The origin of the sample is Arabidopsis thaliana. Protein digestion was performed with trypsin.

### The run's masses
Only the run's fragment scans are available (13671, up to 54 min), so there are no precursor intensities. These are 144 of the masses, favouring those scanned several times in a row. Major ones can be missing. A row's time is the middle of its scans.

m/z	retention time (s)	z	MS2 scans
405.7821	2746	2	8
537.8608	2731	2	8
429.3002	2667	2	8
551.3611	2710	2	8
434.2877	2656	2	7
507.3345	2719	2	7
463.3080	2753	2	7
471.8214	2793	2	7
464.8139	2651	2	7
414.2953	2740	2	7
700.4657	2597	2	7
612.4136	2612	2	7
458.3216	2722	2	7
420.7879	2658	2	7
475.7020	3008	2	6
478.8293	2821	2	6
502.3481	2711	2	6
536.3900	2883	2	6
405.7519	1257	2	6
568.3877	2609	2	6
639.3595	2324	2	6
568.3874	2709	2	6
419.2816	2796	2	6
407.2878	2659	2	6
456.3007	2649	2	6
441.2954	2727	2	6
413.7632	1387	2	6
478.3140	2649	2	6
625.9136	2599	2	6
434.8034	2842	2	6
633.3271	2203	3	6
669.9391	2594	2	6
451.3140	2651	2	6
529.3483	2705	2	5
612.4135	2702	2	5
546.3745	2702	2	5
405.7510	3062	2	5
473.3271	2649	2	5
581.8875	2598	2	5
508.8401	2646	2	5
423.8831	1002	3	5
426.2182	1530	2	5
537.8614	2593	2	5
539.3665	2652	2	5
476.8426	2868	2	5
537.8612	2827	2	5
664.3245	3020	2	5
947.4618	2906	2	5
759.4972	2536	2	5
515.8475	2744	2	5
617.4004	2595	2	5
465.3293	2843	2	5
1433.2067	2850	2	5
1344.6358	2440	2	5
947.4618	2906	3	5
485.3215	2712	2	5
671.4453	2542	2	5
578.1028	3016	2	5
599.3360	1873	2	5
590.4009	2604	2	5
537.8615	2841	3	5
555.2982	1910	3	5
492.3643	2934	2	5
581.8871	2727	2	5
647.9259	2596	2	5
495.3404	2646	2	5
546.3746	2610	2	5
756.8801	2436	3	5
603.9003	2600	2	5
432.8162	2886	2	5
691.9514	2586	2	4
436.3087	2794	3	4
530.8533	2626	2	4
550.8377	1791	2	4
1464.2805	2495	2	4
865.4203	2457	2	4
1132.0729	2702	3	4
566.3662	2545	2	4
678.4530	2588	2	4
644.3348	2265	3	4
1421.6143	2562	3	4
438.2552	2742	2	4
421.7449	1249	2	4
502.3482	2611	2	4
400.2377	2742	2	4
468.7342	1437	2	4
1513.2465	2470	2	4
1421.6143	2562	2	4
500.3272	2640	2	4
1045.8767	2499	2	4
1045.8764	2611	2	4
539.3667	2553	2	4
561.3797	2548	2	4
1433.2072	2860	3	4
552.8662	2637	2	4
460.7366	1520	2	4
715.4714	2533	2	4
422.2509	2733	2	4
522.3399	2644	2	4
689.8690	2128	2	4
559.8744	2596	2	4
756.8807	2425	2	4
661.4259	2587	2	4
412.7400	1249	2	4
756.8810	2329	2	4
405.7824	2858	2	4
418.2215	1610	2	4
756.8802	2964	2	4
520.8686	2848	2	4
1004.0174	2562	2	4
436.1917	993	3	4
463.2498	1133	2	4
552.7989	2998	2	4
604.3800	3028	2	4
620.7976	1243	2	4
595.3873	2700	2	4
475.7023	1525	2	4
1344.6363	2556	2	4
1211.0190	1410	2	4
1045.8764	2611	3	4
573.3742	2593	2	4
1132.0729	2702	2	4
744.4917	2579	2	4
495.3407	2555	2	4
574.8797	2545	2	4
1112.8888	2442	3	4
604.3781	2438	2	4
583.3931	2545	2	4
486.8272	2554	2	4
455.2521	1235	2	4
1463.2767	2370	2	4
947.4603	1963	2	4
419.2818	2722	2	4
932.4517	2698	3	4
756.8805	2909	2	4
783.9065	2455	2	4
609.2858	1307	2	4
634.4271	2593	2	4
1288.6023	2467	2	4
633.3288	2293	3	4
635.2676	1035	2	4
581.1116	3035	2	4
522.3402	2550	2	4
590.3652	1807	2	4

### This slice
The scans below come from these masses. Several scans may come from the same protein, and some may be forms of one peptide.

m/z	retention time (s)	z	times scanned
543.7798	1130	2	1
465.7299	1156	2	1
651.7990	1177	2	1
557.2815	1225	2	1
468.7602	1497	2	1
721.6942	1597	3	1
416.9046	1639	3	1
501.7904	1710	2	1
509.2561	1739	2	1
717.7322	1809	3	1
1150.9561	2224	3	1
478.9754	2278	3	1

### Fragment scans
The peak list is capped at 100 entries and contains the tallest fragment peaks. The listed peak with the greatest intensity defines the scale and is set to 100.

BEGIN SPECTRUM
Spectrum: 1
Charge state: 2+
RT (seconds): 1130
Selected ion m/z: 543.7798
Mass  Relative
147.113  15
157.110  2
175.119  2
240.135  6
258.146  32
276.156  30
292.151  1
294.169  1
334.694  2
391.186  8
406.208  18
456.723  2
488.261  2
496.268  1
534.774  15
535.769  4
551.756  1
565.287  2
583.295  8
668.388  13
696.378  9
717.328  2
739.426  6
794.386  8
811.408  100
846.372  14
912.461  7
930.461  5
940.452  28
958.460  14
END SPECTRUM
First choice: RHTTSIDEK
Assignment confidence: high
From: DEAD-box ATP-dependent RNA helicase 28 (RH28, Q9ZRZ8)
Peak identities: 147.11 -> y1, 276.16 -> y2, 391.19 -> y3, 930.46 -> y8, 294.17 -> b2, 496.27 -> b4, 583.30 -> b5, 292.15 -> b5++, 696.38 -> b6, 811.41 -> b7, 406.21 -> b7++, 940.45 -> b8, 258.15 -> y2-H2O, 456.72 -> y8-H2O++, 565.29 -> b5-H2O, 794.39 -> b7-NH3, 668.39 -> a6, 912.46 -> a8, 534.77 -> precursor-H2O++

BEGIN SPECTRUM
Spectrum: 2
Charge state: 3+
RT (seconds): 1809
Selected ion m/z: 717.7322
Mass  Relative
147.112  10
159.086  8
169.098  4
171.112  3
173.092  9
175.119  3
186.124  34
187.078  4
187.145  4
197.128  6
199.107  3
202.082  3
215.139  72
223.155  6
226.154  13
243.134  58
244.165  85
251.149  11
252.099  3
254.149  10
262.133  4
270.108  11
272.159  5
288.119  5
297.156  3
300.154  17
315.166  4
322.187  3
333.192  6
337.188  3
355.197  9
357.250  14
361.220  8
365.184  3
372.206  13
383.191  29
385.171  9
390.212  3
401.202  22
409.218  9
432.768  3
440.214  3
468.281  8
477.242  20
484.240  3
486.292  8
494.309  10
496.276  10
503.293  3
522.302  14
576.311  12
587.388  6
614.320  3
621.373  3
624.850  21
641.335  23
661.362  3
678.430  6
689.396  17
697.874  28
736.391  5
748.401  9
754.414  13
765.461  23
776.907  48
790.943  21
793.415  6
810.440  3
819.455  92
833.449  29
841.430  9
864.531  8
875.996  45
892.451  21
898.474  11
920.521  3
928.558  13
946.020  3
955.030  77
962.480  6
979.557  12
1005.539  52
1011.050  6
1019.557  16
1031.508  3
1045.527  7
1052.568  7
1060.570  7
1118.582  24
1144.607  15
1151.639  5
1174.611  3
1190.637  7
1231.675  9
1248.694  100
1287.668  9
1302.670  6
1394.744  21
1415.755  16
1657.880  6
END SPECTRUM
First choice: LEGTIGFGKPTADVSAIHIPK
Assignment confidence: high
From: hypothetical protein (AT9943_LOCUS9383, A0A7G2EKA0)
Peak identities: 147.11 -> y1, 244.17 -> y2, 357.25 -> y3, 494.31 -> y4, 678.43 -> y6, 765.46 -> y7, 864.53 -> y8, 432.77 -> y8++, 979.56 -> y9, 1151.64 -> y11, 1248.69 -> y12, 624.85 -> y12++, 790.94 -> y15++, 819.46 -> y16++, 876.00 -> y17++, 955.03 -> y19++, 1019.56 -> y20++, 243.13 -> b2, 300.15 -> b3, 401.20 -> b4, 1287.67 -> b13, 1657.88 -> b17, 226.15 -> y2-H2O, 1231.68 -> y12-NH3, 383.19 -> b4-H2O, 496.28 -> b5-H2O, 215.14 -> a2, 272.16 -> a3, 171.11 -> internal IG, 173.09 -> internal TA, 186.12 -> internal GK, 199.11 -> internal PT, 223.16 -> internal IH-CO, 251.15 -> internal IH, 270.11 -> internal EGT-H2O, 288.12 -> internal EGT, 322.19 -> internal AIH, 333.19 -> internal FGK, 385.17 -> internal PTAD, 390.21 -> internal GFGK, 409.22 -> internal SAIH, 484.24 -> internal PTADV
Another precursor seems to contribute: NSIDDVVLVGGSTR [z=2] - 175.12 -> y1, 202.08 -> b2, 315.17 -> b3, 477.24 -> y5, 576.31 -> y6, 689.40 -> y7

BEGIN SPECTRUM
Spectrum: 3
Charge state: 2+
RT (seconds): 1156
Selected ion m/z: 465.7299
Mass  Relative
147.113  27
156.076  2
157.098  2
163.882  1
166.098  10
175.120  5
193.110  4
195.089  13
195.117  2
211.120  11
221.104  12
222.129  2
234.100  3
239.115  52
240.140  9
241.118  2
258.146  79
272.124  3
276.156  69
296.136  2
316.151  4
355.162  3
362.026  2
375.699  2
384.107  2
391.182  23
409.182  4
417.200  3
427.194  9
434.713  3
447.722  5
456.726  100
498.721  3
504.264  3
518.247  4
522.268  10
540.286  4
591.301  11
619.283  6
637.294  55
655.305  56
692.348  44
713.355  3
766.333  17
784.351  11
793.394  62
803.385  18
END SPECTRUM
Against scan 1, the neutral mass is about 156.10 Da lighter. The peaks in common include that scan's y1, y2 and y3. Shifted by that mass: scan 1's b5 to 427.19 (b4 here), b6 to 540.29 (b5 here), b7 to 655.31 (b6 here), b8 to 784.35 (b7 here).
First choice: HTTSIDEK
Assignment confidence: high
From: DEAD-box ATP-dependent RNA helicase 28 (RH28, Q9ZRZ8)
Peak identities: 147.11 -> y1, 276.16 -> y2, 391.18 -> y3, 504.26 -> y4, 591.30 -> y5, 692.35 -> y6, 793.39 -> y7, 239.12 -> b2, 427.19 -> b4, 540.29 -> b5, 655.31 -> b6, 784.35 -> b7, 258.15 -> y2-H2O, 221.10 -> b2-H2O, 409.18 -> b4-H2O, 522.27 -> b5-H2O, 637.29 -> b6-H2O, 766.33 -> b7-H2O, 211.12 -> a2, 456.73 -> precursor-H2O++, 316.15 -> internal SID, 417.20 -> internal TSID

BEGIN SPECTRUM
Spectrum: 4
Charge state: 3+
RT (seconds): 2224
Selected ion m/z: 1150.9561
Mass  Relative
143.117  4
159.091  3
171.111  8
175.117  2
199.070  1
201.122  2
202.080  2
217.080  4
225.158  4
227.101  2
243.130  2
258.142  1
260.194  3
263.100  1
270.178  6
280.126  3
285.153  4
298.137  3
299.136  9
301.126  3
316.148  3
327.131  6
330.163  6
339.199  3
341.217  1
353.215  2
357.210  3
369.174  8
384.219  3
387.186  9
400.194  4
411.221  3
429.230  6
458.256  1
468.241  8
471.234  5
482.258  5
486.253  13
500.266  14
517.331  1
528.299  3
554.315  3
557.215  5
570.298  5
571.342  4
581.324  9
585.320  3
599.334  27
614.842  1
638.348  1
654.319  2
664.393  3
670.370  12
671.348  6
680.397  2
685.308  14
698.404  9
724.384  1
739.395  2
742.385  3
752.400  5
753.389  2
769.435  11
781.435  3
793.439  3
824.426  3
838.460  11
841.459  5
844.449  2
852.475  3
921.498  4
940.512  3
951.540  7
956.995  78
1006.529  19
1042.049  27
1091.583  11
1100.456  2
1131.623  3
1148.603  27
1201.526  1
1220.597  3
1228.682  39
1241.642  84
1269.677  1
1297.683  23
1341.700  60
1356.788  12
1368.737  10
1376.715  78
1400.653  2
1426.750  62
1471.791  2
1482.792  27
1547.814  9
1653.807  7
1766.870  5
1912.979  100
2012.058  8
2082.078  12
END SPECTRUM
First choice: VAVSEIVASIWNVAVPESQDKPPIQEFSGILK
Assignment confidence: high
From: Midasin (MDN1, A0A1P8AUY4)
Peak identities: 260.19 -> y2, 517.33 -> y5, 664.39 -> y6, 793.44 -> y7, 921.50 -> y8, 1131.62 -> y10, 1228.68 -> y11, 614.84 -> y11++, 1356.79 -> y12, 1471.79 -> y13, 1912.98 -> y17, 957.00 -> y17++, 2012.06 -> y18, 1006.53 -> y18++, 1042.05 -> y19++, 1091.58 -> y20++, 1148.60 -> y21++, 1241.64 -> y22++, 1341.70 -> y24++, 1426.75 -> y26++, 1547.81 -> y28++, 171.11 -> b2, 270.18 -> b3, 357.21 -> b4, 486.25 -> b5, 599.33 -> b6, 698.40 -> b7, 769.44 -> b8, 1269.68 -> b12, 1368.74 -> b13, 339.20 -> b4-H2O, 468.24 -> b5-H2O, 581.32 -> b6-H2O, 680.40 -> b7-H2O, 838.46 -> b9-H2O, 951.54 -> b10-H2O, 143.12 -> a2, 458.26 -> a5, 571.34 -> a6, 199.07 -> internal SE-H2O, 201.12 -> internal SI, 217.08 -> internal SE, 227.10 -> internal PE, 243.13 -> internal EI, 258.14 -> internal AVS, 285.15 -> internal NVA, 298.14 -> internal VSE-H2O, 301.13 -> internal WN, 316.15 -> internal VSE, 330.16 -> internal SEI, 384.22 -> internal NVAV, 387.19 -> internal AVSE, 400.19 -> internal WNV, 429.23 -> internal VSEI, 471.23 -> internal WNVA, 557.22 -> internal PESQD, 685.31 -> internal PESQDK, 159.09 -> W immonium

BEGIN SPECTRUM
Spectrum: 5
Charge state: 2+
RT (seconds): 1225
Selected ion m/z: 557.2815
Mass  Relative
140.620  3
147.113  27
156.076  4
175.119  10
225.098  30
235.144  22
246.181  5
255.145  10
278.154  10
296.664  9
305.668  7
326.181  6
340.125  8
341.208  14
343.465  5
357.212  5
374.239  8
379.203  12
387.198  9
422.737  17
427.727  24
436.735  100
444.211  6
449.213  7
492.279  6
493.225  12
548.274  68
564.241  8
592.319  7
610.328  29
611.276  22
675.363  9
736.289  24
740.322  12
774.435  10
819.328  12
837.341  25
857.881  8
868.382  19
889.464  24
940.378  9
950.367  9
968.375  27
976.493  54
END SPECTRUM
First choice: HSDVTAEQVK
Assignment confidence: high
From: Midasin (MDN1, A0A1P8AUY4)
Peak identities: 147.11 -> y1, 246.18 -> y2, 374.24 -> y3, 675.36 -> y6, 774.44 -> y7, 889.46 -> y8, 976.49 -> y9, 225.10 -> b2, 340.13 -> b3, 611.28 -> b6, 740.32 -> b7, 868.38 -> b8, 357.21 -> y3-NH3, 379.20 -> y7-NH3++, 548.27 -> precursor-H2O++

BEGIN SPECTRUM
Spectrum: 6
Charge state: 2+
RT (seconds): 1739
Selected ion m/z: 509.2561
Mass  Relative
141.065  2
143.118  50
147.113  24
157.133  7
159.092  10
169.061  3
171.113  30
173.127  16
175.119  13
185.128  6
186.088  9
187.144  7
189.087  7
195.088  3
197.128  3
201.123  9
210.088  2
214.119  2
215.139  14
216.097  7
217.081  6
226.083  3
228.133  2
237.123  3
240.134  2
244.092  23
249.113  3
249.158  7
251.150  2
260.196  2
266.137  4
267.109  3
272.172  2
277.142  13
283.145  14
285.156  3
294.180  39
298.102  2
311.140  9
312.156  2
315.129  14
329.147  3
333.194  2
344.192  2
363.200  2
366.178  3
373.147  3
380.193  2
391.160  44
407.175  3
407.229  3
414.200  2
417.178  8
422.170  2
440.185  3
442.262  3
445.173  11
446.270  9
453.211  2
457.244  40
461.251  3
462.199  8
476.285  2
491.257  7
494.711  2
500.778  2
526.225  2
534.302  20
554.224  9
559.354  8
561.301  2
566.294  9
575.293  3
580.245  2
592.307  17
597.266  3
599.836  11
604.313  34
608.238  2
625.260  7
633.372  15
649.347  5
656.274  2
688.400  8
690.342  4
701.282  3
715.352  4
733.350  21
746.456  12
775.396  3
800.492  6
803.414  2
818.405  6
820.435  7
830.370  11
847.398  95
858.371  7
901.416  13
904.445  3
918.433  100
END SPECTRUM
First choice: VANEFYFK
Assignment confidence: high
From: Midasin (MDN1, A0A1P8AUY4)
Peak identities: 147.11 -> y1, 294.18 -> y2, 457.24 -> y3, 604.31 -> y4, 733.35 -> y5, 847.40 -> y6, 918.43 -> y7, 171.11 -> b2, 285.16 -> b3, 414.20 -> b4, 830.37 -> y6-NH3, 901.42 -> y7-NH3, 143.12 -> a2, 186.09 -> internal AN, 216.10 -> internal NE-CO, 226.08 -> internal NE-H2O, 244.09 -> internal NE, 283.15 -> internal FY-CO, 311.14 -> internal FY, 315.13 -> internal ANE, 373.15 -> internal NEF-H2O, 391.16 -> internal NEF, 462.20 -> internal ANEF, 554.22 -> internal NEFY

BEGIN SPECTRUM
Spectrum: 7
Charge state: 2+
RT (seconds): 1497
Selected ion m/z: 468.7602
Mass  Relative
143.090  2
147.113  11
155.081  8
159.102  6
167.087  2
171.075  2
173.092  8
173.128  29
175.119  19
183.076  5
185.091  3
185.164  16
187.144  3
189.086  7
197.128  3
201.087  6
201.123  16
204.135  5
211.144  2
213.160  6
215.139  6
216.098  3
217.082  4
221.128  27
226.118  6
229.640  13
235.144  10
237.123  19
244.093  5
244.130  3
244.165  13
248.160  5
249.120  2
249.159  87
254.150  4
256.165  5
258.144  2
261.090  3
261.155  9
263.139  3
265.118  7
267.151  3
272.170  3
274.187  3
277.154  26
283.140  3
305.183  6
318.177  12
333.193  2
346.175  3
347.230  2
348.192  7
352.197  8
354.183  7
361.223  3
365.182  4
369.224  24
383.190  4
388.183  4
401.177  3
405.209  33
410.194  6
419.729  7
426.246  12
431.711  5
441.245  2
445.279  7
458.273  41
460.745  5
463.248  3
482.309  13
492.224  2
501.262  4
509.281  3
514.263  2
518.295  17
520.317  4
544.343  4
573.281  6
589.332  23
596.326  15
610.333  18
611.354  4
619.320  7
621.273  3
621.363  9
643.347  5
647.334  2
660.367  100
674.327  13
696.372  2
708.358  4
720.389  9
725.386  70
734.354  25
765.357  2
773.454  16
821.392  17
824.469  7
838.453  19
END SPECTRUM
First choice: YLAAISGNK
Assignment confidence: high
From: Midasin (MDN1, A0A1P8AUY4)
Peak identities: 147.11 -> y1, 261.16 -> y2, 318.18 -> y3, 405.21 -> y4, 518.30 -> y5, 589.33 -> y6, 660.37 -> y7, 773.45 -> y8, 277.15 -> b2, 348.19 -> b3, 244.13 -> y2-NH3, 388.18 -> y4-NH3, 501.26 -> y5-NH3, 643.35 -> y7-NH3, 249.16 -> a2, 256.17 -> internal LAA, 258.14 -> internal ISG

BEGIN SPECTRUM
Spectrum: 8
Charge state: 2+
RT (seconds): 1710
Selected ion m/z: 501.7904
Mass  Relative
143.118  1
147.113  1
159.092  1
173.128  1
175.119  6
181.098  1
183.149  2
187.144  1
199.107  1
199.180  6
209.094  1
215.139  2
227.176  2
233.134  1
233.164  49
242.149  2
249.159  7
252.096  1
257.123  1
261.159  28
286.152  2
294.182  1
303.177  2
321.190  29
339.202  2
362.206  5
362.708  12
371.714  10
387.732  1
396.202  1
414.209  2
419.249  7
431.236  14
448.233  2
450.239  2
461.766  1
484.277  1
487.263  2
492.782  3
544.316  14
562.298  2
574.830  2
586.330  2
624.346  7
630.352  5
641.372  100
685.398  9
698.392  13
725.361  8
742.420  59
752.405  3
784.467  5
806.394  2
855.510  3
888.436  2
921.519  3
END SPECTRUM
First choice: FLTPLQQR
Assignment confidence: high
From: Midasin (MDN1, A0A1P8AUY4)
Peak identities: 175.12 -> y1, 303.18 -> y2, 431.24 -> y3, 544.32 -> y4, 641.37 -> y5, 321.19 -> y5++, 742.42 -> y6, 371.71 -> y6++, 855.51 -> y7, 261.16 -> b2, 362.21 -> b3, 286.15 -> y2-NH3, 414.21 -> y3-NH3, 624.35 -> y5-NH3, 362.71 -> y6-H2O++, 419.25 -> y7-H2O++, 233.16 -> a2, 492.78 -> precursor-H2O++, 181.10 -> internal TP-H2O, 187.14 -> internal LT-CO, 199.11 -> internal TP, 215.14 -> internal LT, 242.15 -> internal LQ, 257.12 -> internal QQ, 339.20 -> internal PLQ

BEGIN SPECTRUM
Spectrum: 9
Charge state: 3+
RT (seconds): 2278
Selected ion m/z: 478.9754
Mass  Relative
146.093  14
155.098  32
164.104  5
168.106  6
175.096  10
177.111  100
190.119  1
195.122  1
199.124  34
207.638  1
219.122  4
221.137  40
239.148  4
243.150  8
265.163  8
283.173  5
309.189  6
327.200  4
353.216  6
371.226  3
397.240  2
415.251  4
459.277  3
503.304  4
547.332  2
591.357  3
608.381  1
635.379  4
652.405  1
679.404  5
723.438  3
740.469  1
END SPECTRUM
First choice: no peptide assigned

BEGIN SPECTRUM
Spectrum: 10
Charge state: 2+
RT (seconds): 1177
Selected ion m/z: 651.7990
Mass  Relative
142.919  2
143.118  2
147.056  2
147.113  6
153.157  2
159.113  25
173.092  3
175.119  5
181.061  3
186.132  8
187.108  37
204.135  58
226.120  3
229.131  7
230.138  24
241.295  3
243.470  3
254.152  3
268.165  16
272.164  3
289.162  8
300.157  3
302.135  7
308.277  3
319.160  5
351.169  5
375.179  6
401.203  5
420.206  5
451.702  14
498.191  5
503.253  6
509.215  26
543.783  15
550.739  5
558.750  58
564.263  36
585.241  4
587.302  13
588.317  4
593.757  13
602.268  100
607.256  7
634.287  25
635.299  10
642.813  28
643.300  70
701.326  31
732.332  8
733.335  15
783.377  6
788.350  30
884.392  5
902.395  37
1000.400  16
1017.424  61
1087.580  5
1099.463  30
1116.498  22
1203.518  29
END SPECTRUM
First choice: VSVDNSHGSTDGK
Assignment confidence: high
From: hypothetical protein (AT9943_LOCUS9821, A0A7G2EET5)
Peak identities: 147.11 -> y1, 204.14 -> y2, 319.16 -> y3, 420.21 -> y4, 564.26 -> y6, 701.33 -> y7, 351.17 -> y7++, 788.35 -> y8, 902.40 -> y9, 451.70 -> y9++, 1017.42 -> y10, 509.22 -> y10++, 1116.50 -> y11, 558.75 -> y11++, 1203.52 -> y12, 187.11 -> b2, 401.20 -> b4, 1099.46 -> b11, 302.14 -> y3-NH3, 884.39 -> y9-H2O, 1000.40 -> y10-NH3, 593.76 -> y12-NH3++, 268.17 -> b3-H2O, 159.11 -> a2

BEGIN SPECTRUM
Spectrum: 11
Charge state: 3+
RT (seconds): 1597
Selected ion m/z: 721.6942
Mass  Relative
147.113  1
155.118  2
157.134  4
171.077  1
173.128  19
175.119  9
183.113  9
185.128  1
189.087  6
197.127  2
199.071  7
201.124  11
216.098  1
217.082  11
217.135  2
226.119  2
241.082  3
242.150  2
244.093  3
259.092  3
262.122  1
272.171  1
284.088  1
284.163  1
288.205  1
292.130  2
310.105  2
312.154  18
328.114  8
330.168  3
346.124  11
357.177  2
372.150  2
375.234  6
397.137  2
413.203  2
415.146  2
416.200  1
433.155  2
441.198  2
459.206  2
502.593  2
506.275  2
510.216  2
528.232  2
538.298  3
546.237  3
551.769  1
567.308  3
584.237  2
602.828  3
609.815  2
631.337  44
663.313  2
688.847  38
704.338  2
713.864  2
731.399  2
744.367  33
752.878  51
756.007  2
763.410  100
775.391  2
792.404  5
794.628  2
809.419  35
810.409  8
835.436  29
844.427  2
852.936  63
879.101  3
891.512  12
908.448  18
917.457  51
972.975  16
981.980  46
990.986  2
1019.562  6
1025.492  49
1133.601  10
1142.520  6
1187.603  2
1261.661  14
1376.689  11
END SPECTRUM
First choice: LSEESLQDGANQKPQYSLR
Assignment confidence: high
From: Midasin (MDN1, A0A1P8AUY4)
Peak identities: 175.12 -> y1, 288.21 -> y2, 375.23 -> y3, 538.30 -> y4, 763.41 -> y6, 891.51 -> y7, 1019.56 -> y8, 1133.60 -> y9, 567.31 -> y9++, 602.83 -> y10++, 1261.66 -> y11, 631.34 -> y11++, 1376.69 -> y12, 688.85 -> y12++, 752.88 -> y13++, 809.42 -> y14++, 852.94 -> y15++, 917.46 -> y16++, 981.98 -> y17++, 1025.49 -> y18++, 201.12 -> b2, 330.17 -> b3, 459.21 -> b4, 546.24 -> b5, 1187.60 -> y10-NH3, 744.37 -> y13-NH3++, 844.43 -> y15-NH3++, 908.45 -> y16-H2O++, 972.98 -> y17-H2O++, 183.11 -> b2-H2O, 312.15 -> b3-H2O, 441.20 -> b4-H2O, 528.23 -> b5-H2O, 173.13 -> a2, 189.09 -> internal SE-CO, 199.07 -> internal SE-H2O, 216.10 -> internal QD-CO, 217.08 -> internal SE, 226.12 -> internal PQ, 241.08 -> internal EE-H2O, 242.15 -> internal LQ, 244.09 -> internal QD, 259.09 -> internal EE, 292.13 -> internal QY, 328.11 -> internal SEE-H2O, 346.12 -> internal SEE, 357.18 -> internal LQD, 372.15 -> internal QDGA, 433.16 -> internal SEES

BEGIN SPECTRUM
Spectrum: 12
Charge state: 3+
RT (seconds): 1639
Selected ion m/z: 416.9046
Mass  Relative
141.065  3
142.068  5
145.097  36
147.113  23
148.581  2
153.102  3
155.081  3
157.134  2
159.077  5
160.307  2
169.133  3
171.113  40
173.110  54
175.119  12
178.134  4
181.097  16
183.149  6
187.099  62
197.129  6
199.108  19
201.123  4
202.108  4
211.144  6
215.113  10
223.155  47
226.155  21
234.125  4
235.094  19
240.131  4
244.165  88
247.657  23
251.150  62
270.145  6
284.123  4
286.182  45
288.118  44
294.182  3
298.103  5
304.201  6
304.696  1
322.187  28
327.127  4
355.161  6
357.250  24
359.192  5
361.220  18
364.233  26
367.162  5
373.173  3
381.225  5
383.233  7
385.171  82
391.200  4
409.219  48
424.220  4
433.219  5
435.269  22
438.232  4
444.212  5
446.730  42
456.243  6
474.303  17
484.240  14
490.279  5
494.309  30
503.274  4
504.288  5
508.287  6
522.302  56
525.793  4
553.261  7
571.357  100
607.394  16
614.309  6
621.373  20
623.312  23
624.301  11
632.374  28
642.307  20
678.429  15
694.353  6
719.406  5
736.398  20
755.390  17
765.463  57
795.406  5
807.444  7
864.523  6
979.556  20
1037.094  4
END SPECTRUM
Compared with scan 2, this peptide measures about 902.48 Da lighter. Recurring here: that scan's y1, y2, y3, y4, y6, y7, y8 and y9. Moved by the same mass: that scan's b17 to 755.39 (b8 here).
First choice: PTADVSAIHIPK
Assignment confidence: high
From: hypothetical protein (AT9943_LOCUS9383, A0A7G2EKA0)
Peak identities: 147.11 -> y1, 244.17 -> y2, 357.25 -> y3, 494.31 -> y4, 247.66 -> y4++, 607.39 -> y5, 304.20 -> y5++, 678.43 -> y6, 765.46 -> y7, 383.23 -> y7++, 864.52 -> y8, 979.56 -> y9, 490.28 -> y9++, 525.79 -> y10++, 199.11 -> b2, 270.15 -> b3, 385.17 -> b4, 484.24 -> b5, 642.31 -> b7, 755.39 -> b8, 446.73 -> b9++, 503.27 -> b10++, 226.16 -> y2-H2O, 181.10 -> b2-H2O, 367.16 -> b4-H2O, 553.26 -> b6-H2O, 624.30 -> b7-H2O, 171.11 -> a2, 456.24 -> a5, 288.12 -> internal TAD, 322.19 -> internal AIH, 364.23 -> internal IHI, 373.17 -> internal ADVS, 409.22 -> internal SAIH, 435.27 -> internal AIHI

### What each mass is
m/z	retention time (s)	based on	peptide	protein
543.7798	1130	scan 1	RHTTSIDEK	RH28
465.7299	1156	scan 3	HTTSIDEK	RH28
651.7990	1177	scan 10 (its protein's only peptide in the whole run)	VSVDNSHGSTDGK	hypothetical protein (A0A7G2EET5) (rests on one peptide)
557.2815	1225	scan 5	HSDVTAEQVK	MDN1
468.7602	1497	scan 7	YLAAISGNK	MDN1
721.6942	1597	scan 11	LSEESLQDGANQKPQYSLR	MDN1
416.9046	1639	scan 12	PTADVSAIHIPK	hypothetical protein (A0A7G2EKA0)
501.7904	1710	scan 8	FLTPLQQR	MDN1
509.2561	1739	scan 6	VANEFYFK	MDN1
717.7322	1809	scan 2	LEGTIGFGKPTADVSAIHIPK	hypothetical protein (A0A7G2EKA0)
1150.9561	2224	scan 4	VAVSEIVASIWNVAVPESQDKPPIQEFSGILK	MDN1
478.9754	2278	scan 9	unknown	-

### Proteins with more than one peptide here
- Scans 1 and 3: 2 peptides of DEAD-box ATP-dependent RNA helicase 28 (RH28, Q9ZRZ8). These scans cover residues 89-97 of its 789 residues.
- Scans 2 and 12: 2 peptides of hypothetical protein (AT9943_LOCUS9383, A0A7G2EKA0). These scans cover residues 57-77 of its 335 residues.
- Scans 4, 5, 6, 7, 8 and 11: 6 peptides of Midasin (MDN1, A0A1P8AUY4). These scans cover residues 597-628, 956-974, 1091-1099, 3700-3707, 4147-4154 and 4169-4178 of its 5400 residues.